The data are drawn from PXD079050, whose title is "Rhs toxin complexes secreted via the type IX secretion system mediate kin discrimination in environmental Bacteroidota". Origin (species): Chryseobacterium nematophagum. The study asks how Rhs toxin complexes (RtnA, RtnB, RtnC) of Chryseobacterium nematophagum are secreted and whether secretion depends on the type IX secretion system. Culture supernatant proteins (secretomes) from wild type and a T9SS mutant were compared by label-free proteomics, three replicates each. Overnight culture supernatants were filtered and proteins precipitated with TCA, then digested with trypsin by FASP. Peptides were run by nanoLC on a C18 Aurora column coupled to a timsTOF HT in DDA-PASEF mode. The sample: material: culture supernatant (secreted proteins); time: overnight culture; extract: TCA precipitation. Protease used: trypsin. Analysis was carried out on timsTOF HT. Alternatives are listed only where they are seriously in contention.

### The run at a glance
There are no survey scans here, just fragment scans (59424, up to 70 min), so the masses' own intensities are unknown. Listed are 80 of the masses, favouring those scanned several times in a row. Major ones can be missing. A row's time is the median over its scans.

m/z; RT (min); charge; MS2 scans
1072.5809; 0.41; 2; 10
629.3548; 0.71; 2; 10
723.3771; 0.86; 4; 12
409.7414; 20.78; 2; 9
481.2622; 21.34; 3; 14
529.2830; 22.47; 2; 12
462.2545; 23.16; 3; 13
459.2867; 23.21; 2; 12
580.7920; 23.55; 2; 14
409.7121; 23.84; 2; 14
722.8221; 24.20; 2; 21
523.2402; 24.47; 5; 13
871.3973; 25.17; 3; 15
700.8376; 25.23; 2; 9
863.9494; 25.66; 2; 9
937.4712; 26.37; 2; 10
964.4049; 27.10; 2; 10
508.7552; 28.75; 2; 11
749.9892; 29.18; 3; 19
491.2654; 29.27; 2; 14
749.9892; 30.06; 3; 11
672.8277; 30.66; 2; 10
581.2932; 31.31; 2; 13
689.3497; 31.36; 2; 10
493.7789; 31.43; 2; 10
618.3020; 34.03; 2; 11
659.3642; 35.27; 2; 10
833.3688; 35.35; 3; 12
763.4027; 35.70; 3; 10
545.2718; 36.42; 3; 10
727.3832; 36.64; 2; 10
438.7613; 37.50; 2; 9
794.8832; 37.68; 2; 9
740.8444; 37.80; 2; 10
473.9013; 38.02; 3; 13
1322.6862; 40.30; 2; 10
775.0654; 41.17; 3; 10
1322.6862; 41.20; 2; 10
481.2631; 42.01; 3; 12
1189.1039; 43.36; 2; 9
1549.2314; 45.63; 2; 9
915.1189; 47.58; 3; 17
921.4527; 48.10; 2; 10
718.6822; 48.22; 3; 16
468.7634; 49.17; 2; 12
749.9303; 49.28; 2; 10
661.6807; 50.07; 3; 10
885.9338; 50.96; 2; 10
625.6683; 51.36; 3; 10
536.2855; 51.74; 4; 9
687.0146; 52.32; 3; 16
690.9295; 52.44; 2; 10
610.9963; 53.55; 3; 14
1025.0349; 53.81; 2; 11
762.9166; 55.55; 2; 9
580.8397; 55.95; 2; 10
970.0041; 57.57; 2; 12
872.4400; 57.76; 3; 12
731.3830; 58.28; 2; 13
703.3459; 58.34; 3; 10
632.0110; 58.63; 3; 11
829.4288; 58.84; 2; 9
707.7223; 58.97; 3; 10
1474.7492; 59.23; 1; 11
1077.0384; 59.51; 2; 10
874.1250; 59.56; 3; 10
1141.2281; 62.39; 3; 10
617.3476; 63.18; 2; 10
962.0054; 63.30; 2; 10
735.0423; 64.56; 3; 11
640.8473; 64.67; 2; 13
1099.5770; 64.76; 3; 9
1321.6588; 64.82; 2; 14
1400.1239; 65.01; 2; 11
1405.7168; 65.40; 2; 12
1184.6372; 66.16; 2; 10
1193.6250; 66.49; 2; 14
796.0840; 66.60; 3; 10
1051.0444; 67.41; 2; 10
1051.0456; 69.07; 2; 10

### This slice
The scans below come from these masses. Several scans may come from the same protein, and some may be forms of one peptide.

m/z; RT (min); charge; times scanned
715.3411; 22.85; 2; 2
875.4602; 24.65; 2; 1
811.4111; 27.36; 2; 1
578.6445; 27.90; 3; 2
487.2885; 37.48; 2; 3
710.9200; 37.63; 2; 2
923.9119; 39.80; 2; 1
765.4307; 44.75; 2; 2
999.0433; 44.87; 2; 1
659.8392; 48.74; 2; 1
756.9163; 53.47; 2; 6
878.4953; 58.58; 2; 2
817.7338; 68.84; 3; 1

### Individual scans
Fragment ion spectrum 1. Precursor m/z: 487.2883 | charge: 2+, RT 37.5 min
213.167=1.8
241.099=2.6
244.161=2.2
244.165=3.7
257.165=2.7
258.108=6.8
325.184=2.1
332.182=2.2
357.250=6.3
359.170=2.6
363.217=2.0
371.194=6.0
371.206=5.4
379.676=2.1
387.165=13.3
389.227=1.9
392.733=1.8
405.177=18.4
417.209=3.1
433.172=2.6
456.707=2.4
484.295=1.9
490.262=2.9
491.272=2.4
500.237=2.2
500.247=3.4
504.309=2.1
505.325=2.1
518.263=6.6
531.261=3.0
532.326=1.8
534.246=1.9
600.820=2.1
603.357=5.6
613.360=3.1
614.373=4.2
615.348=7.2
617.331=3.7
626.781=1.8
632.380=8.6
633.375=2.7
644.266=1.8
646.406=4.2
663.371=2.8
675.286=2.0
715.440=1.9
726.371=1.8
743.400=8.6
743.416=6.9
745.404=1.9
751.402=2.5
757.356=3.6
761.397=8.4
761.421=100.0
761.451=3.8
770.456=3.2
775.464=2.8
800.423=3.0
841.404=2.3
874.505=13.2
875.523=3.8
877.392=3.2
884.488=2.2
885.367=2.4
Call: VIEQFLPK
Match confidence: 0.99
Source protein: GatB/YqeY domain-containing protein (D1631_03710, A0A3M7TCB7)
Labelled peaks:
213.167=1.8 unknown
241.099=2.6 unknown
244.161=2.2 unknown
244.165=3.7 y2
257.165=2.7 unknown
258.108=6.8 int EQ
325.184=2.1 unknown
332.182=2.2 unknown
357.250=6.3 y3
359.170=2.6 unknown
363.217=2.0 unknown
371.194=6.0 int IEQ
371.206=5.4 unknown
379.676=2.1 unknown
387.165=13.3 int EQF-H2O
389.227=1.9 unknown
392.733=1.8 unknown
405.177=18.4 int EQF
417.209=3.1 unknown
433.172=2.6 unknown
456.707=2.4 unknown
484.295=1.9 unknown
490.262=2.9 unknown
491.272=2.4 unknown
500.237=2.2 unknown
500.247=3.4 unknown
504.309=2.1 unknown
505.325=2.1 unknown
518.263=6.6 int IEQF
531.261=3.0 unknown
532.326=1.8 unknown
534.246=1.9 unknown
600.820=2.1 unknown
603.357=5.6 unknown
613.360=3.1 unknown
614.373=4.2 unknown
615.348=7.2 y5-NH3
617.331=3.7 b5
626.781=1.8 unknown
632.380=8.6 y5
633.375=2.7 unknown
644.266=1.8 unknown
646.406=4.2 unknown
663.371=2.8 unknown
675.286=2.0 unknown
715.440=1.9 unknown
726.371=1.8 unknown
743.400=8.6 unknown
743.416=6.9 y6-H2O
745.404=1.9 unknown
751.402=2.5 unknown
757.356=3.6 unknown
761.397=8.4 unknown
761.421=100.0 y6
761.451=3.8 unknown
770.456=3.2 unknown
775.464=2.8 unknown
800.423=3.0 unknown
841.404=2.3 unknown
874.505=13.2 y7
875.523=3.8 unknown
877.392=3.2 unknown
884.488=2.2 unknown
885.367=2.4 unknown

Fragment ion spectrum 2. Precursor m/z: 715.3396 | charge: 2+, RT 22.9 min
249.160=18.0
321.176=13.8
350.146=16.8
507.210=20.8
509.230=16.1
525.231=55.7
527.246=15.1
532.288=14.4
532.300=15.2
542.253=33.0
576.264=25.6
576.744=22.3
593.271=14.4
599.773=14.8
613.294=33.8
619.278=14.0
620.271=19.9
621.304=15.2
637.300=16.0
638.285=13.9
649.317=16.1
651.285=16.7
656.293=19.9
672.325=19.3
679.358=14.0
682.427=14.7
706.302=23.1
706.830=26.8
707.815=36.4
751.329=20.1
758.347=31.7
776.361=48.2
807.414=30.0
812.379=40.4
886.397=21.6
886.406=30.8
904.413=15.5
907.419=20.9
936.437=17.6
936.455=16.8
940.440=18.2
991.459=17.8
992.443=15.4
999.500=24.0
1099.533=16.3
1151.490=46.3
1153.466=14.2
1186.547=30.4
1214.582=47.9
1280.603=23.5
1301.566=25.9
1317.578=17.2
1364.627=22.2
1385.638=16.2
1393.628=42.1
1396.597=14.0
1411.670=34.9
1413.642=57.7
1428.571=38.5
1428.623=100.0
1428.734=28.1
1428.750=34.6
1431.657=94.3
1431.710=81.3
Call: KDSYEQFTAQGR
Match confidence: 0.90
Source protein: GatB/YqeY domain-containing protein (D1631_03710, A0A3M7TCB7)
Labelled peaks:
249.160=18.0 unknown
321.176=13.8 unknown
350.146=16.8 unknown
507.210=20.8 unknown
509.230=16.1 unknown
525.231=55.7 unknown
527.246=15.1 unknown
532.288=14.4 y5
532.300=15.2 unknown
542.253=33.0 unknown
576.264=25.6 unknown
576.744=22.3 unknown
593.271=14.4 unknown
599.773=14.8 b10^2+
613.294=33.8 unknown
619.278=14.0 b11-H2O^2+
620.271=19.9 unknown
621.304=15.2 unknown
637.300=16.0 unknown
638.285=13.9 unknown
649.317=16.1 unknown
651.285=16.7 y11^2+
656.293=19.9 unknown
672.325=19.3 unknown
679.358=14.0 y6
682.427=14.7 unknown
706.302=23.1 unknown
706.830=26.8 p-NH3^2+
707.815=36.4 unknown
751.329=20.1 b6
758.347=31.7 unknown
776.361=48.2 unknown
807.414=30.0 y7
812.379=40.4 unknown
886.397=21.6 unknown
886.406=30.8 unknown
904.413=15.5 unknown
907.419=20.9 unknown
936.437=17.6 unknown
936.455=16.8 y8
940.440=18.2 unknown
991.459=17.8 unknown
992.443=15.4 unknown
999.500=24.0 unknown
1099.533=16.3 y9
1151.490=46.3 unknown
1153.466=14.2 unknown
1186.547=30.4 y10
1214.582=47.9 unknown
1280.603=23.5 unknown
1301.566=25.9 y11
1317.578=17.2 unknown
1364.627=22.2 unknown
1385.638=16.2 unknown
1393.628=42.1 unknown
1396.597=14.0 unknown
1411.670=34.9 unknown
1413.642=57.7 unknown
1428.571=38.5 unknown
1428.623=100.0 unknown
1428.734=28.1 unknown
1428.750=34.6 unknown
1431.657=94.3 unknown
1431.710=81.3 unknown

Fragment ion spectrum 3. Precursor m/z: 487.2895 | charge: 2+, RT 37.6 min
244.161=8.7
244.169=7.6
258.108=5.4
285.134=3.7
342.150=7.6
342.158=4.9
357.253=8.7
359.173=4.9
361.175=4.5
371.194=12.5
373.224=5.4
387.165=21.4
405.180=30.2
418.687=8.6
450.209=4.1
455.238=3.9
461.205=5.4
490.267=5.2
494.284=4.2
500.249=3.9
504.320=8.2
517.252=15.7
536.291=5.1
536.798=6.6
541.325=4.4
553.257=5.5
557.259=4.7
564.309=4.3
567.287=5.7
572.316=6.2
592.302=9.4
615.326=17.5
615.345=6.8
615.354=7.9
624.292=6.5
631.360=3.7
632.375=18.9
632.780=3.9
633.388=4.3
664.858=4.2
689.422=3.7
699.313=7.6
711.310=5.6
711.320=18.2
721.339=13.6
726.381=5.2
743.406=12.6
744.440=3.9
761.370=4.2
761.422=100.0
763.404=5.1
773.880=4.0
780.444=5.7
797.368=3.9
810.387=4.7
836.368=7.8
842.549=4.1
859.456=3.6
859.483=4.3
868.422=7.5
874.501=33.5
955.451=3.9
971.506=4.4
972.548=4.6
Same precursor as scan 1 and at about the same time. Recurring here: scan 1's y2, y3, y5, y6 and y7.
Call: VIEQFLPK
Match confidence: 0.99
Source protein: GatB/YqeY domain-containing protein (D1631_03710, A0A3M7TCB7)
Labelled peaks:
244.161=8.7 unknown
244.169=7.6 y2
258.108=5.4 unknown
285.134=3.7 unknown
342.150=7.6 unknown
342.158=4.9 unknown
357.253=8.7 y3
359.173=4.9 unknown
361.175=4.5 unknown
371.194=12.5 int IEQ
373.224=5.4 unknown
387.165=21.4 int EQF-H2O
405.180=30.2 int EQF
418.687=8.6 unknown
450.209=4.1 unknown
455.238=3.9 unknown
461.205=5.4 unknown
490.267=5.2 unknown
494.284=4.2 unknown
500.249=3.9 unknown
504.320=8.2 y4
517.252=15.7 unknown
536.291=5.1 unknown
536.798=6.6 unknown
541.325=4.4 unknown
553.257=5.5 unknown
557.259=4.7 unknown
564.309=4.3 unknown
567.287=5.7 unknown
572.316=6.2 unknown
592.302=9.4 unknown
615.326=17.5 unknown
615.345=6.8 unknown
615.354=7.9 y5-NH3
624.292=6.5 unknown
631.360=3.7 unknown
632.375=18.9 y5
632.780=3.9 unknown
633.388=4.3 unknown
664.858=4.2 unknown
689.422=3.7 unknown
699.313=7.6 unknown
711.310=5.6 unknown
711.320=18.2 unknown
721.339=13.6 unknown
726.381=5.2 unknown
743.406=12.6 y6-H2O
744.440=3.9 unknown
761.370=4.2 unknown
761.422=100.0 y6
763.404=5.1 unknown
773.880=4.0 unknown
780.444=5.7 unknown
797.368=3.9 unknown
810.387=4.7 unknown
836.368=7.8 unknown
842.549=4.1 unknown
859.456=3.6 unknown
859.483=4.3 unknown
868.422=7.5 unknown
874.501=33.5 y7
955.451=3.9 unknown
971.506=4.4 unknown
972.548=4.6 unknown

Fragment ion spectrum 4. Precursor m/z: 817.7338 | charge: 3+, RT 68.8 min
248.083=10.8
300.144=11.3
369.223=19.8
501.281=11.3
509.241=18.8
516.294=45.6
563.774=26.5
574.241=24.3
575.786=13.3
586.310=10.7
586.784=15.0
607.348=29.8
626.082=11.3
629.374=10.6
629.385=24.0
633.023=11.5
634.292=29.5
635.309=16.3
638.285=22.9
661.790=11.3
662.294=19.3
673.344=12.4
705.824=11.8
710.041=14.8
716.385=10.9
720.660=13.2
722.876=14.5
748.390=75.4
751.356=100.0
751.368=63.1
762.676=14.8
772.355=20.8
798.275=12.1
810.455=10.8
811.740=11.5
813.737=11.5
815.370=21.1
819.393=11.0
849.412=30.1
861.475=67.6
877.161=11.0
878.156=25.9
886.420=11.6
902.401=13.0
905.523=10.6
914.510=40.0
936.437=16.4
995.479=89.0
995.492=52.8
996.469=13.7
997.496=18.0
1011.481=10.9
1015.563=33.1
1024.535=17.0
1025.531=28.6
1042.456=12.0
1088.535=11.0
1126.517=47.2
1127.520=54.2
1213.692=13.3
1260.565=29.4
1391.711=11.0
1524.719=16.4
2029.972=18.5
Call: HIEEELPFMATEYIIMEEVK
Match confidence: 0.90
Source protein: Adenylosuccinate lyase (D1632_12985, A0A3M7L8H7)
Labelled peaks:
248.083=10.8 unknown
300.144=11.3 unknown
369.223=19.8 unknown
501.281=11.3 unknown
509.241=18.8 b4
516.294=45.6 unknown
563.774=26.5 b9^2+
574.241=24.3 unknown
575.786=13.3 unknown
586.310=10.7 unknown
586.784=15.0 unknown
607.348=29.8 unknown
626.082=11.3 unknown
629.374=10.6 unknown
629.385=24.0 unknown
633.023=11.5 unknown
634.292=29.5 unknown
635.309=16.3 y5
638.285=22.9 b5
661.790=11.3 unknown
662.294=19.3 unknown
673.344=12.4 unknown
705.824=11.8 unknown
710.041=14.8 unknown
716.385=10.9 unknown
720.660=13.2 unknown
722.876=14.5 unknown
748.390=75.4 y6
751.356=100.0 unknown
751.368=63.1 b6
762.676=14.8 unknown
772.355=20.8 unknown
798.275=12.1 unknown
810.455=10.8 unknown
811.740=11.5 p-H2O^3+
813.737=11.5 unknown
815.370=21.1 unknown
819.393=11.0 unknown
849.412=30.1 unknown
861.475=67.6 y7
877.161=11.0 unknown
878.156=25.9 unknown
886.420=11.6 unknown
902.401=13.0 unknown
905.523=10.6 unknown
914.510=40.0 unknown
936.437=16.4 unknown
995.479=89.0 b8
995.492=52.8 unknown
996.469=13.7 unknown
997.496=18.0 unknown
1011.481=10.9 unknown
1015.563=33.1 unknown
1024.535=17.0 y8
1025.531=28.6 unknown
1042.456=12.0 unknown
1088.535=11.0 unknown
1126.517=47.2 b9
1127.520=54.2 b9 13C
1213.692=13.3 unknown
1260.565=29.4 unknown
1391.711=11.0 unknown
1524.719=16.4 unknown
2029.972=18.5 unknown

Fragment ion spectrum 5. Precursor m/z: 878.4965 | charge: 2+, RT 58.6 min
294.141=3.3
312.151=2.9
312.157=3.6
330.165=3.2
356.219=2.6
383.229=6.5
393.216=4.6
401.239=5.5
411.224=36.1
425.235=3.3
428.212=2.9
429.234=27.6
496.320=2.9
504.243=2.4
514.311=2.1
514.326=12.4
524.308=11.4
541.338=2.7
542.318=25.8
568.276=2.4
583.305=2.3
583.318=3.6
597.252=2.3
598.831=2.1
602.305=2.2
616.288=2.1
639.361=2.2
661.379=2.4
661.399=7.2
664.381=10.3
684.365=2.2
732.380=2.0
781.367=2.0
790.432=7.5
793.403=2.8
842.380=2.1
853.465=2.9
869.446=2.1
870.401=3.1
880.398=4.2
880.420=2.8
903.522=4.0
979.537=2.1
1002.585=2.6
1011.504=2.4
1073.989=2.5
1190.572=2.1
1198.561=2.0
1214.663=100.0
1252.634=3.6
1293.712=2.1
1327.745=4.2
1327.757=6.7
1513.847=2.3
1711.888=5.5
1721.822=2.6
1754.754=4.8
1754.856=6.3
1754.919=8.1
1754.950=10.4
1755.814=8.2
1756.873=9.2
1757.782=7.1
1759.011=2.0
Call: ELSVIPNVIEASVISGK with an M+1 precursor
Match confidence: 0.90
Source protein: AsnC family transcriptional regulator (D1631_15395, A0A3M7TJD9)
Labelled peaks:
294.141=3.3 unknown
312.151=2.9 unknown
312.157=3.6 b3-H2O
330.165=3.2 b3
356.219=2.6 unknown
383.229=6.5 unknown
393.216=4.6 unknown
401.239=5.5 a4
411.224=36.1 b4-H2O
425.235=3.3 unknown
428.212=2.9 unknown
429.234=27.6 b4
496.320=2.9 unknown
504.243=2.4 unknown
514.311=2.1 unknown
514.326=12.4 a5
524.308=11.4 b5-H2O
541.338=2.7 unknown
542.318=25.8 b5
568.276=2.4 unknown
583.305=2.3 unknown
583.318=3.6 unknown
597.252=2.3 unknown
598.831=2.1 y12-NH3^2+
602.305=2.2 unknown
616.288=2.1 unknown
639.361=2.2 b6
661.379=2.4 y7
661.399=7.2 unknown
664.381=10.3 unknown
684.365=2.2 unknown
732.380=2.0 unknown
781.367=2.0 unknown
790.432=7.5 y8
793.403=2.8 unknown
842.380=2.1 unknown
853.465=2.9 unknown
869.446=2.1 unknown
870.401=3.1 unknown
880.398=4.2 unknown
880.420=2.8 unknown
903.522=4.0 y9
979.537=2.1 unknown
1002.585=2.6 y10
1011.504=2.4 unknown
1073.989=2.5 unknown
1190.572=2.1 unknown
1198.561=2.0 unknown
1214.663=100.0 unknown
1252.634=3.6 unknown
1293.712=2.1 unknown
1327.745=4.2 unknown
1327.757=6.7 unknown
1513.847=2.3 unknown
1711.888=5.5 unknown
1721.822=2.6 unknown
1754.754=4.8 unknown
1754.856=6.3 unknown
1754.919=8.1 unknown
1754.950=10.4 unknown
1755.814=8.2 unknown
1756.873=9.2 unknown
1757.782=7.1 unknown
1759.011=2.0 unknown

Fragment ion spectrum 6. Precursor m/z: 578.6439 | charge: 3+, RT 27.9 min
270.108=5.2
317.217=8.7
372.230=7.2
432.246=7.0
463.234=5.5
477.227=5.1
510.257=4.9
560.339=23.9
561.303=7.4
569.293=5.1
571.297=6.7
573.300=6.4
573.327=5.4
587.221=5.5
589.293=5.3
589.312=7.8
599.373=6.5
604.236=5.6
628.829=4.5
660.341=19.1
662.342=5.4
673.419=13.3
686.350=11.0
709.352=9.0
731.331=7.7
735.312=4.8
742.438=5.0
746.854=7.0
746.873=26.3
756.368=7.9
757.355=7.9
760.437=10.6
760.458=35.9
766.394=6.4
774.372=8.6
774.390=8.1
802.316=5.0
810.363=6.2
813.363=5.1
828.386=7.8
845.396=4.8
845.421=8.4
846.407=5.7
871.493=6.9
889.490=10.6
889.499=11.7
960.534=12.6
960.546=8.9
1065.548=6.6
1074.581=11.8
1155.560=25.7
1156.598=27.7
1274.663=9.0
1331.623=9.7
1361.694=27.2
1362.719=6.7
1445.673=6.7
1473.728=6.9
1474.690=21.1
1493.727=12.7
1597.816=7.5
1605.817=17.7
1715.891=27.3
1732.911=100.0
Call: KIMSEANAESIKDLGK
Match confidence: 0.99
Source protein: GatB/YqeY domain-containing protein (D1631_03710, A0A3M7TCB7)
Labelled peaks:
270.108=5.2 unknown
317.217=8.7 y3
372.230=7.2 unknown
432.246=7.0 y4
463.234=5.5 unknown
477.227=5.1 unknown
510.257=4.9 unknown
560.339=23.9 y5
561.303=7.4 unknown
569.293=5.1 unknown
571.297=6.7 b5-H2O
573.300=6.4 unknown
573.327=5.4 unknown
587.221=5.5 unknown
589.293=5.3 unknown
589.312=7.8 unknown
599.373=6.5 unknown
604.236=5.6 unknown
628.829=4.5 y12-H2O^2+
660.341=19.1 b6
662.342=5.4 unknown
673.419=13.3 y6
686.350=11.0 unknown
709.352=9.0 b13^2+
731.331=7.7 unknown
735.312=4.8 unknown
742.438=5.0 y7-H2O
746.854=7.0 unknown
746.873=26.3 y14^2+
756.368=7.9 b7-H2O
757.355=7.9 b7-NH3
760.437=10.6 unknown
760.458=35.9 y7
766.394=6.4 unknown
774.372=8.6 unknown
774.390=8.1 b7
802.316=5.0 unknown
810.363=6.2 unknown
813.363=5.1 unknown
828.386=7.8 b8-NH3
845.396=4.8 unknown
845.421=8.4 b8
846.407=5.7 unknown
871.493=6.9 y8-H2O
889.490=10.6 unknown
889.499=11.7 y8
960.534=12.6 y9
960.546=8.9 unknown
1065.548=6.6 unknown
1074.581=11.8 y10
1155.560=25.7 unknown
1156.598=27.7 unknown
1274.663=9.0 y12
1331.623=9.7 unknown
1361.694=27.2 y13
1362.719=6.7 unknown
1445.673=6.7 unknown
1473.728=6.9 unknown
1474.690=21.1 unknown
1493.727=12.7 unknown
1597.816=7.5 unknown
1605.817=17.7 y15
1715.891=27.3 unknown
1732.911=100.0 unknown

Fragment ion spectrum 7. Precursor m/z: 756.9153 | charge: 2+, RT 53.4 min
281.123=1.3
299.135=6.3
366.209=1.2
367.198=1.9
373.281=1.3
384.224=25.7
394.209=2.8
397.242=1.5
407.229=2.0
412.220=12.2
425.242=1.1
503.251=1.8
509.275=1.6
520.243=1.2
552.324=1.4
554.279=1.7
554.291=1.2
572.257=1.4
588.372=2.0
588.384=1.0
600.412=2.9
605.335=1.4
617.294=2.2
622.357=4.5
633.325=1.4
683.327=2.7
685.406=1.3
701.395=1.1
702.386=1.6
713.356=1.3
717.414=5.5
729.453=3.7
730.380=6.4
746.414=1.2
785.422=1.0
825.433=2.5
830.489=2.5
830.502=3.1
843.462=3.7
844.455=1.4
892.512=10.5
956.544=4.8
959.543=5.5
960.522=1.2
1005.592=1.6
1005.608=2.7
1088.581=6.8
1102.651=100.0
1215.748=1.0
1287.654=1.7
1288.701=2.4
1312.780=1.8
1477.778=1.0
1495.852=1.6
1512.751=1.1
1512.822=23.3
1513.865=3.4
Call: [-17.0265]-QLSIEELEAEIKK
Match confidence: 0.90
Source protein: GatB/YqeY domain-containing protein (D1631_03710, A0A3M7TCB7)
Labelled peaks:
281.123=1.3 unknown
299.135=6.3 unknown
366.209=1.2 unknown
367.198=1.9 unknown
373.281=1.3 unknown
384.224=25.7 unknown
394.209=2.8 unknown
397.242=1.5 unknown
407.229=2.0 b4-H2O
412.220=12.2 unknown
425.242=1.1 b4
503.251=1.8 unknown
509.275=1.6 unknown
520.243=1.2 unknown
552.324=1.4 unknown
554.279=1.7 b5
554.291=1.2 unknown
572.257=1.4 unknown
588.372=2.0 y5
588.384=1.0 unknown
600.412=2.9 unknown
605.335=1.4 unknown
617.294=2.2 unknown
622.357=4.5 unknown
633.325=1.4 unknown
683.327=2.7 b6
685.406=1.3 unknown
701.395=1.1 y12^2+
702.386=1.6 unknown
713.356=1.3 unknown
717.414=5.5 y6
729.453=3.7 unknown
730.380=6.4 unknown
746.414=1.2 unknown
785.422=1.0 unknown
825.433=2.5 unknown
830.489=2.5 unknown
830.502=3.1 y7
843.462=3.7 unknown
844.455=1.4 unknown
892.512=10.5 unknown
956.544=4.8 unknown
959.543=5.5 y8
960.522=1.2 unknown
1005.592=1.6 unknown
1005.608=2.7 unknown
1088.581=6.8 y9
1102.651=100.0 unknown
1215.748=1.0 unknown
1287.654=1.7 unknown
1288.701=2.4 y11
1312.780=1.8 unknown
1477.778=1.0 unknown
1495.852=1.6 unknown
1512.751=1.1 unknown
1512.822=23.3 p
1513.865=3.4 unknown
Probable second peptide in the scan: SGGPIPIYENLLIK, 2+, precursor 757.44. Ions: 299.135: b4 | 373.281: y3 | 412.220: b5 | 509.275: b6 | 600.412: y5 | 622.357: b7 | 729.453: y6 | 785.422: b8 | 892.512: y7 | 1005.592: y8 | 1102.651: y9

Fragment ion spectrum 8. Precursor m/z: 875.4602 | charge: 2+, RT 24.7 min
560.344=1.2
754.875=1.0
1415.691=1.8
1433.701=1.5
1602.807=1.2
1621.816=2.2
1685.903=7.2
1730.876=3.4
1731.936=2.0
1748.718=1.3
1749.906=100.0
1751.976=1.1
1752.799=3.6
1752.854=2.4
Relative to scan 6, the neutral mass is about 16.00 Da heavier. Recurring here: scan 6's y5. Moved by the same mass, divided by the ion's charge: scan 6's y14^2+ to 754.875, y15 to 1621.816.
Call: KIM[+15.9949]SEANAESIKDLGK
Match confidence: 0.90
Source protein: GatB/YqeY domain-containing protein (D1631_03710, A0A3M7TCB7)
Labelled peaks:
560.344=1.2 y5
754.875=1.0 y14^2+
1415.691=1.8 b13-H2O
1433.701=1.5 b13
1602.807=1.2 unknown
1621.816=2.2 y15
1685.903=7.2 unknown
1730.876=3.4 unknown
1731.936=2.0 unknown
1748.718=1.3 unknown
1749.906=100.0 p
1751.976=1.1 unknown
1752.799=3.6 unknown
1752.854=2.4 unknown

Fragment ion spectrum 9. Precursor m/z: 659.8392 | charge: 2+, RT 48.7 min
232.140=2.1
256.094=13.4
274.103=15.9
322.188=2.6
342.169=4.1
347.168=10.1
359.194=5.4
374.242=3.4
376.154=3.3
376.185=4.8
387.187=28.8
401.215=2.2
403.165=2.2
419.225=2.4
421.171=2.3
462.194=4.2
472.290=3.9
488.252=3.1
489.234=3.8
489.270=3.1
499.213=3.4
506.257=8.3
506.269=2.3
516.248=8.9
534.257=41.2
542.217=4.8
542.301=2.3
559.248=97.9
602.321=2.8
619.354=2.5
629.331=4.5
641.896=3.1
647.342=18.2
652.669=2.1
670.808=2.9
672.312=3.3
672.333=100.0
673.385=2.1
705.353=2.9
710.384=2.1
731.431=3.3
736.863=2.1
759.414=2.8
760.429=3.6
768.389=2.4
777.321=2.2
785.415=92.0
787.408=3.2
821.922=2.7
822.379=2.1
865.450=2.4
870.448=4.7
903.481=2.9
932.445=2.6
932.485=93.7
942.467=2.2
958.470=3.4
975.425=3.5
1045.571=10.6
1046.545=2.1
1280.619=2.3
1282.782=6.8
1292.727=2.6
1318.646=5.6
Call: no reliable match

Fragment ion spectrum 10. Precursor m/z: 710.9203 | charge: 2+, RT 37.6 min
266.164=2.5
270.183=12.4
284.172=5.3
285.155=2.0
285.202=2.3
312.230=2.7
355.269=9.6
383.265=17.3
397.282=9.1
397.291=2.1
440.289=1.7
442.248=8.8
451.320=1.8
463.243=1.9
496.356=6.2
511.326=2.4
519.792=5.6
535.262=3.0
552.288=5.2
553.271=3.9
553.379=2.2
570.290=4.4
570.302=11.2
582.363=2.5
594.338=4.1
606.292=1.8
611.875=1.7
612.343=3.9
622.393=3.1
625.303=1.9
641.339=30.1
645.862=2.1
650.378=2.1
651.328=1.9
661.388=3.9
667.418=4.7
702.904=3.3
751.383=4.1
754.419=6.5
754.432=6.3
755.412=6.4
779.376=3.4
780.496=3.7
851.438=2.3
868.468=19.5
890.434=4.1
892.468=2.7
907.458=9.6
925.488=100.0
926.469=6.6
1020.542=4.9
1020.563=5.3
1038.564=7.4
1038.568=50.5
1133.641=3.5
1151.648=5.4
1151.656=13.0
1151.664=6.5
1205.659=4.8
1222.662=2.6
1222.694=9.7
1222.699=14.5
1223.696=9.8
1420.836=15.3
Call: VVALLGNIAQSAHK
Match confidence: 0.99
Source protein: Adenylosuccinate lyase (D1632_12985, A0A3M7L8H7)
Labelled peaks:
266.164=2.5 y2-H2O
270.183=12.4 b3
284.172=5.3 y2
285.155=2.0 int LGN
285.202=2.3 unknown
312.230=2.7 unknown
355.269=9.6 unknown
383.265=17.3 b4
397.282=9.1 int VALL
397.291=2.1 unknown
440.289=1.7 unknown
442.248=8.8 y4
451.320=1.8 unknown
463.243=1.9 y9^2+
496.356=6.2 b5
511.326=2.4 unknown
519.792=5.6 y10^2+
535.262=3.0 unknown
552.288=5.2 y5-H2O
553.271=3.9 y5-NH3
553.379=2.2 b6
570.290=4.4 unknown
570.302=11.2 y5
582.363=2.5 unknown
594.338=4.1 unknown
606.292=1.8 unknown
611.875=1.7 unknown
612.343=3.9 unknown
622.393=3.1 unknown
625.303=1.9 unknown
641.339=30.1 y6
645.862=2.1 unknown
650.378=2.1 b7-NH3
651.328=1.9 unknown
661.388=3.9 y13^2+
667.418=4.7 b7
702.904=3.3 unknown
751.383=4.1 unknown
754.419=6.5 y7
754.432=6.3 unknown
755.412=6.4 unknown
779.376=3.4 unknown
780.496=3.7 b8
851.438=2.3 y8-NH3
868.468=19.5 y8
890.434=4.1 unknown
892.468=2.7 unknown
907.458=9.6 y9-H2O
925.488=100.0 y9
926.469=6.6 unknown
1020.542=4.9 unknown
1020.563=5.3 y10-H2O
1038.564=7.4 unknown
1038.568=50.5 y10
1133.641=3.5 y11-H2O
1151.648=5.4 unknown
1151.656=13.0 y11
1151.664=6.5 unknown
1205.659=4.8 y12-NH3
1222.662=2.6 unknown
1222.694=9.7 y12
1222.699=14.5 unknown
1223.696=9.8 y12 13C
1420.836=15.3 p

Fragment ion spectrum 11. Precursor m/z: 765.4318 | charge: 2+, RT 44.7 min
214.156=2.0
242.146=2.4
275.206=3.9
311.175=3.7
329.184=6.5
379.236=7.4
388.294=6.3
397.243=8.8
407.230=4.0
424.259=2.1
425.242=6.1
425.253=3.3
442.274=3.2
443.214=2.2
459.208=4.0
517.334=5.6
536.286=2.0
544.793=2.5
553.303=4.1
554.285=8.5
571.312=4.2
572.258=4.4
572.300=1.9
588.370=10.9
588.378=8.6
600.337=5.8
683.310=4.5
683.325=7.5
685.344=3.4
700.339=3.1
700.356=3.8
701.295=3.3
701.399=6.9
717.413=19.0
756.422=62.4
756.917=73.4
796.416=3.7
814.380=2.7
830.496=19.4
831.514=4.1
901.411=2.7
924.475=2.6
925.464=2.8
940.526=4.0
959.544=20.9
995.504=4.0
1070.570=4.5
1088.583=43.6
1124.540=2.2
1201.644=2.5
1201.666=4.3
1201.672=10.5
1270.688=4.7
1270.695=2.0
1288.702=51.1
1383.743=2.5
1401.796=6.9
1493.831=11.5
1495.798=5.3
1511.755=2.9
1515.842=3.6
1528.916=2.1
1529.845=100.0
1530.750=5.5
Compared with scan 7, the neutral mass is about 17.03 Da heavier. Shared peaks include that scan's y5, y6, y7, y8, y9, y11 and y12^2+. Moved by the same mass: scan 7's b4 to 442.274, b5 to 571.312, b6 to 700.356.
Call: QLSIEELEAEIKK
Match confidence: 0.99
Source protein: GatB/YqeY domain-containing protein (D1631_03710, A0A3M7TCB7)
Labelled peaks:
214.156=2.0 a2
242.146=2.4 b2
275.206=3.9 y2
311.175=3.7 b3-H2O
329.184=6.5 b3
379.236=7.4 unknown
388.294=6.3 y3
397.243=8.8 unknown
407.230=4.0 unknown
424.259=2.1 b4-H2O
425.242=6.1 b4-NH3
425.253=3.3 unknown
442.274=3.2 b4
443.214=2.2 int ELEA
459.208=4.0 int SIEE
517.334=5.6 y4
536.286=2.0 y9-NH3^2+
544.793=2.5 y9^2+
553.303=4.1 b5-H2O
554.285=8.5 b5-NH3
571.312=4.2 b5
572.258=4.4 unknown
572.300=1.9 unknown
588.370=10.9 y5
588.378=8.6 unknown
600.337=5.8 unknown
683.310=4.5 unknown
683.325=7.5 b6-NH3
685.344=3.4 unknown
700.339=3.1 unknown
700.356=3.8 b6
701.295=3.3 unknown
701.399=6.9 y12^2+
717.413=19.0 y6
756.422=62.4 p-H2O^2+
756.917=73.4 p-NH3^2+
796.416=3.7 b7-NH3
814.380=2.7 unknown
830.496=19.4 y7
831.514=4.1 unknown
901.411=2.7 unknown
924.475=2.6 b8-H2O
925.464=2.8 b8-NH3
940.526=4.0 unknown
959.544=20.9 y8
995.504=4.0 b9-H2O
1070.570=4.5 y9-H2O
1088.583=43.6 y9
1124.540=2.2 b10-H2O
1201.644=2.5 unknown
1201.666=4.3 y10
1201.672=10.5 unknown
1270.688=4.7 y11-H2O
1270.695=2.0 unknown
1288.702=51.1 y11
1383.743=2.5 b12
1401.796=6.9 y12
1493.831=11.5 unknown
1495.798=5.3 unknown
1511.755=2.9 unknown
1515.842=3.6 unknown
1528.916=2.1 unknown
1529.845=100.0 p
1530.750=5.5 unknown

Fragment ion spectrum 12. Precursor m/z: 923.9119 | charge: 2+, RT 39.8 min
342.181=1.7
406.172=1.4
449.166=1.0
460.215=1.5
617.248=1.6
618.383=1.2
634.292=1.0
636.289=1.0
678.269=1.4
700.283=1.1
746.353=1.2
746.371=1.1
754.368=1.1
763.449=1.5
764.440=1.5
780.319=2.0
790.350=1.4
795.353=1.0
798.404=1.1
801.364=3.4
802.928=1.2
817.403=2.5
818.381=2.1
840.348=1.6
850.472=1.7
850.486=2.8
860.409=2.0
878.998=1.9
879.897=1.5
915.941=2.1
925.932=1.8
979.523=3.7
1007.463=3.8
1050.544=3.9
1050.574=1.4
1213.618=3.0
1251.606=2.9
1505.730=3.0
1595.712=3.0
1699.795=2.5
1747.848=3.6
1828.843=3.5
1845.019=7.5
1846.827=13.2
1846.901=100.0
Call: YSSEEMLFNFSHNNK
Match confidence: 0.90
Source protein: Adenylosuccinate lyase (D1632_12985, A0A3M7L8H7)
Labelled peaks:
342.181=1.7 unknown
406.172=1.4 unknown
449.166=1.0 b4-H2O
460.215=1.5 unknown
617.248=1.6 unknown
618.383=1.2 unknown
634.292=1.0 unknown
636.289=1.0 unknown
678.269=1.4 unknown
700.283=1.1 unknown
746.353=1.2 y6
746.371=1.1 unknown
754.368=1.1 unknown
763.449=1.5 unknown
764.440=1.5 unknown
780.319=2.0 unknown
790.350=1.4 y13-NH3^2+
795.353=1.0 unknown
798.404=1.1 unknown
801.364=3.4 unknown
802.928=1.2 unknown
817.403=2.5 unknown
818.381=2.1 unknown
840.348=1.6 b7
850.472=1.7 unknown
850.486=2.8 unknown
860.409=2.0 y7
878.998=1.9 unknown
879.897=1.5 unknown
915.941=2.1 unknown
925.932=1.8 unknown
979.523=3.7 unknown
1007.463=3.8 y8
1050.544=3.9 unknown
1050.574=1.4 unknown
1213.618=3.0 unknown
1251.606=2.9 y10
1505.730=3.0 unknown
1595.712=3.0 unknown
1699.795=2.5 unknown
1747.848=3.6 unknown
1828.843=3.5 unknown
1845.019=7.5 unknown
1846.827=13.2 unknown
1846.901=100.0 unknown
Probable second peptide in the scan: VNGAYEYAESFRDVVK, 2+, precursor 923.96. Ions: 342.181: b4 | 763.449: y6 | 850.486: y7 | 979.523: y8 | 1213.618: y10 | 1505.730: y12

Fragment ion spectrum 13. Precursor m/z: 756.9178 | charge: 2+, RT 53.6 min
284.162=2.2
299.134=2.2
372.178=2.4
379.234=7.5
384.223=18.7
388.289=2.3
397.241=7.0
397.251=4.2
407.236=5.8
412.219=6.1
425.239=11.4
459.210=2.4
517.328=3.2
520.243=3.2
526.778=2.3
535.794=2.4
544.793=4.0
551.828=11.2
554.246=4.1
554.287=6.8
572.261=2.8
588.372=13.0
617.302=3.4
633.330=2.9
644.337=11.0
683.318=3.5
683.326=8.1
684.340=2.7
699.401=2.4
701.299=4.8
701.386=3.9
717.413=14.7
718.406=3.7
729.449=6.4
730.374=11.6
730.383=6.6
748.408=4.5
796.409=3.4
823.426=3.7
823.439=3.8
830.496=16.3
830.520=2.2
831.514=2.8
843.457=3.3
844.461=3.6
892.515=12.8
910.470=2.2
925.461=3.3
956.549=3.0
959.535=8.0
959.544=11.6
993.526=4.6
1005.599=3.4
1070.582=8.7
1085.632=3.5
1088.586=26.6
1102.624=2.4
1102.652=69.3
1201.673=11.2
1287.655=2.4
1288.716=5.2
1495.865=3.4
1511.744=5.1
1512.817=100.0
The same precursor as scan 7 and at about the same time. Shared peaks include scan 7's b6, y5, y6, y7, y8, y9, y11 and y12^2+.
Call: [-17.0265]-QLSIEELEAEIKK
Match confidence: 0.99
Source protein: GatB/YqeY domain-containing protein (D1631_03710, A0A3M7TCB7)
Labelled peaks:
284.162=2.2 a3
299.134=2.2 unknown
372.178=2.4 int IEE
379.234=7.5 unknown
384.223=18.7 unknown
388.289=2.3 y3
397.241=7.0 unknown
397.251=4.2 unknown
407.236=5.8 b4-H2O
412.219=6.1 unknown
425.239=11.4 b4
459.210=2.4 int SIEE
517.328=3.2 y4
520.243=3.2 unknown
526.778=2.3 unknown
535.794=2.4 y9-H2O^2+
544.793=4.0 y9^2+
551.828=11.2 unknown
554.246=4.1 unknown
554.287=6.8 b5
572.261=2.8 unknown
588.372=13.0 y5
617.302=3.4 unknown
633.330=2.9 unknown
644.337=11.0 unknown
683.318=3.5 unknown
683.326=8.1 b6
684.340=2.7 unknown
699.401=2.4 y6-H2O
701.299=4.8 unknown
701.386=3.9 y12^2+
717.413=14.7 y6
718.406=3.7 unknown
729.449=6.4 unknown
730.374=11.6 unknown
730.383=6.6 unknown
748.408=4.5 p-NH3^2+
796.409=3.4 b7
823.426=3.7 unknown
823.439=3.8 unknown
830.496=16.3 y7
830.520=2.2 unknown
831.514=2.8 unknown
843.457=3.3 unknown
844.461=3.6 unknown
892.515=12.8 unknown
910.470=2.2 unknown
925.461=3.3 b8
956.549=3.0 unknown
959.535=8.0 unknown
959.544=11.6 y8
993.526=4.6 unknown
1005.599=3.4 unknown
1070.582=8.7 y9-H2O
1085.632=3.5 unknown
1088.586=26.6 y9
1102.624=2.4 unknown
1102.652=69.3 unknown
1201.673=11.2 y10
1287.655=2.4 unknown
1288.716=5.2 y11
1495.865=3.4 unknown
1511.744=5.1 unknown
1512.817=100.0 p
Probable second peptide in the scan: SGGPIPIYENLLIK, 2+, precursor 757.44. Ions: 299.134: b4 | 412.219: b5 | 729.449: y6 | 892.515: y7 | 1005.599: y8 | 1102.652: y9

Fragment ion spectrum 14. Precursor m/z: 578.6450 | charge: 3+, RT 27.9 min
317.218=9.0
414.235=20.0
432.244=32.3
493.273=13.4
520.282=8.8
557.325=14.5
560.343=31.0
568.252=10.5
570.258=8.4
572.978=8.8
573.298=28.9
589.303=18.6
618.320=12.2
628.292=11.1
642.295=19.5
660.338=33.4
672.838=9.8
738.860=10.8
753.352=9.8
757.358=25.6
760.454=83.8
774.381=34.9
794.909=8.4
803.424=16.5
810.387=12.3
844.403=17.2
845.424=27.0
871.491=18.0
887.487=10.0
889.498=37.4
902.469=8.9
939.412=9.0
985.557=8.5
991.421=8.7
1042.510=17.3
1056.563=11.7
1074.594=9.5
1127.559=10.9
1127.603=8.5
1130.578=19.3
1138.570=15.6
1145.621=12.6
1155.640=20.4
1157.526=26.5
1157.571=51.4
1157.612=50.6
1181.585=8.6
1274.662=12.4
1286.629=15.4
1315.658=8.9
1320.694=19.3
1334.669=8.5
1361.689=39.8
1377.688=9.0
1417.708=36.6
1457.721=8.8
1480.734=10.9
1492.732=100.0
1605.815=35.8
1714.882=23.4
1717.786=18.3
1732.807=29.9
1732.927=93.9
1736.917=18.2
Same precursor as scan 6 and at about the same time. Shared peaks include scan 6's y4, y5, y7, y8, y10, y12, y13 and y15.
Call: KIMSEANAESIKDLGK
Match confidence: 0.99
Source protein: GatB/YqeY domain-containing protein (D1631_03710, A0A3M7TCB7)
Labelled peaks:
317.218=9.0 y3
414.235=20.0 y4-H2O
432.244=32.3 y4
493.273=13.4 unknown
520.282=8.8 unknown
557.325=14.5 unknown
560.343=31.0 y5
568.252=10.5 unknown
570.258=8.4 unknown
572.978=8.8 unknown
573.298=28.9 unknown
589.303=18.6 b5
618.320=12.2 unknown
628.292=11.1 unknown
642.295=19.5 unknown
660.338=33.4 b6
672.838=9.8 y13-NH3^2+
738.860=10.8 unknown
753.352=9.8 unknown
757.358=25.6 b7-NH3
760.454=83.8 y7
774.381=34.9 b7
794.909=8.4 y15-NH3^2+
803.424=16.5 y15^2+
810.387=12.3 unknown
844.403=17.2 unknown
845.424=27.0 b8
871.491=18.0 y8-H2O
887.487=10.0 unknown
889.498=37.4 y8
902.469=8.9 unknown
939.412=9.0 unknown
985.557=8.5 unknown
991.421=8.7 unknown
1042.510=17.3 unknown
1056.563=11.7 y10-H2O
1074.594=9.5 y10
1127.559=10.9 unknown
1127.603=8.5 y11-H2O
1130.578=19.3 unknown
1138.570=15.6 unknown
1145.621=12.6 y11
1155.640=20.4 unknown
1157.526=26.5 unknown
1157.571=51.4 unknown
1157.612=50.6 unknown
1181.585=8.6 unknown
1274.662=12.4 y12
1286.629=15.4 unknown
1315.658=8.9 unknown
1320.694=19.3 unknown
1334.669=8.5 unknown
1361.689=39.8 y13
1377.688=9.0 unknown
1417.708=36.6 b13
1457.721=8.8 unknown
1480.734=10.9 unknown
1492.732=100.0 y14
1605.815=35.8 y15
1714.882=23.4 unknown
1717.786=18.3 unknown
1732.807=29.9 unknown
1732.927=93.9 unknown
1736.917=18.2 unknown

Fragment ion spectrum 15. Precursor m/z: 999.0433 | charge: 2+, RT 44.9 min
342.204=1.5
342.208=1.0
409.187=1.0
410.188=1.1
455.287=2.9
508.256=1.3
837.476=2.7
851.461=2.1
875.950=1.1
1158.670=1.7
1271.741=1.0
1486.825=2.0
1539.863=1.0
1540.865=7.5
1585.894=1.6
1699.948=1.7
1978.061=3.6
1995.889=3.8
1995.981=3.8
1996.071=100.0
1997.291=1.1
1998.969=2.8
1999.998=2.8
Call: no confident match

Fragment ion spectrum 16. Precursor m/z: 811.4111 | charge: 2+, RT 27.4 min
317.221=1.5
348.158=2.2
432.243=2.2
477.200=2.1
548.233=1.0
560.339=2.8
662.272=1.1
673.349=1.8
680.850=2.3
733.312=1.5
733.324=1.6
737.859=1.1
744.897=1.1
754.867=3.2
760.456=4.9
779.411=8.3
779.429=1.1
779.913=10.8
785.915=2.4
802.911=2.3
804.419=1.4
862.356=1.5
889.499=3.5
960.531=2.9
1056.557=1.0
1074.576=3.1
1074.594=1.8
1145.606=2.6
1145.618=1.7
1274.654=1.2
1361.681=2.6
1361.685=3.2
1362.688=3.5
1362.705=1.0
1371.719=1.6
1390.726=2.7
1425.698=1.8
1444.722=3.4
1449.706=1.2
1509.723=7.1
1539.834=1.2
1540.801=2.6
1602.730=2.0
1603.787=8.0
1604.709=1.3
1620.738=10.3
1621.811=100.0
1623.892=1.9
Relative to scan 6, the neutral mass is about 112.10 Da lighter. Shared peaks include that scan's y4, y5, y7, y8, y9, y10, y12 and y13. Shifted by that mass: that scan's b6 to 548.233 (b5 here), b7 to 662.272 (b6 here), b8 to 733.324 (b7 here).
Call: IM[+15.9949]SEANAESIKDLGK
Match confidence: 0.99
Source protein: GatB/YqeY domain-containing protein (D1631_03710, A0A3M7TCB7)
Labelled peaks:
317.221=1.5 y3
348.158=2.2 b3
432.243=2.2 y4
477.200=2.1 b4
548.233=1.0 b5
560.339=2.8 y5
662.272=1.1 b6
673.349=1.8 unknown
680.850=2.3 unknown
733.312=1.5 unknown
733.324=1.6 b7
737.859=1.1 unknown
744.897=1.1 unknown
754.867=3.2 y14^2+
760.456=4.9 y7
779.411=8.3 p-CH4SO^2+
779.429=1.1 unknown
779.913=10.8 p-CH4SO^2+ 13C
785.915=2.4 unknown
802.911=2.3 unknown
804.419=1.4 unknown
862.356=1.5 b8
889.499=3.5 y8
960.531=2.9 y9
1056.557=1.0 y10-H2O
1074.576=3.1 y10
1074.594=1.8 unknown
1145.606=2.6 unknown
1145.618=1.7 y11
1274.654=1.2 y12
1361.681=2.6 unknown
1361.685=3.2 y13
1362.688=3.5 y13 13C
1362.705=1.0 unknown
1371.719=1.6 unknown
1390.726=2.7 unknown
1425.698=1.8 unknown
1444.722=3.4 y14-CH4SO
1449.706=1.2 unknown
1509.723=7.1 unknown
1539.834=1.2 unknown
1540.801=2.6 unknown
1602.730=2.0 unknown
1603.787=8.0 unknown
1604.709=1.3 unknown
1620.738=10.3 unknown
1621.811=100.0 p
1623.892=1.9 unknown

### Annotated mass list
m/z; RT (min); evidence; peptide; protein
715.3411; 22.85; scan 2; KDSYEQFTAQGR; GatB/YqeY domain-containing protein (A0A3M7TCB7)
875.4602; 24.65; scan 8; KIM[+15.9949]SEANAESIKDLGK; GatB/YqeY domain-containing protein (A0A3M7TCB7)
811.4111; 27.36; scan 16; IM[+15.9949]SEANAESIKDLGK; GatB/YqeY domain-containing protein (A0A3M7TCB7)
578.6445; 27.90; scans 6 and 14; KIMSEANAESIKDLGK; GatB/YqeY domain-containing protein (A0A3M7TCB7)
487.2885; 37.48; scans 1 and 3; VIEQFLPK; GatB/YqeY domain-containing protein (A0A3M7TCB7)
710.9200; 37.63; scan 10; VVALLGNIAQSAHK; Adenylosuccinate lyase (A0A3M7L8H7)
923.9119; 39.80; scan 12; YSSEEMLFNFSHNNK; Adenylosuccinate lyase (A0A3M7L8H7)
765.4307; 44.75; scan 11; QLSIEELEAEIKK; GatB/YqeY domain-containing protein (A0A3M7TCB7)
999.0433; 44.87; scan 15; no label; -
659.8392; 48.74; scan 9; no label; -
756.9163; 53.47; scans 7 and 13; [-17.0265]-QLSIEELEAEIKK; GatB/YqeY domain-containing protein (A0A3M7TCB7)
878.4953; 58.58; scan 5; ELSVIPNVIEASVISGK with an M+1 precursor; AsnC family transcriptional regulator (A0A3M7TJD9)
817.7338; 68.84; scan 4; HIEEELPFMATEYIIMEEVK; Adenylosuccinate lyase (A0A3M7L8H7)

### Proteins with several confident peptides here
- Scans 1, 2, 3, 6, 7, 8, 11, 13, 14 and 16: 5 peptides of GatB/YqeY domain-containing protein (D1631_03710, A0A3M7TCB7). These scans cover residues 62-73 and 86-121 of its 148 residues.
- Scans 4, 10 and 12: 3 peptides of Adenylosuccinate lyase (D1632_12985, A0A3M7L8H7). These scans cover residues 12-26, 242-255 and 363-382 of its 475 residues.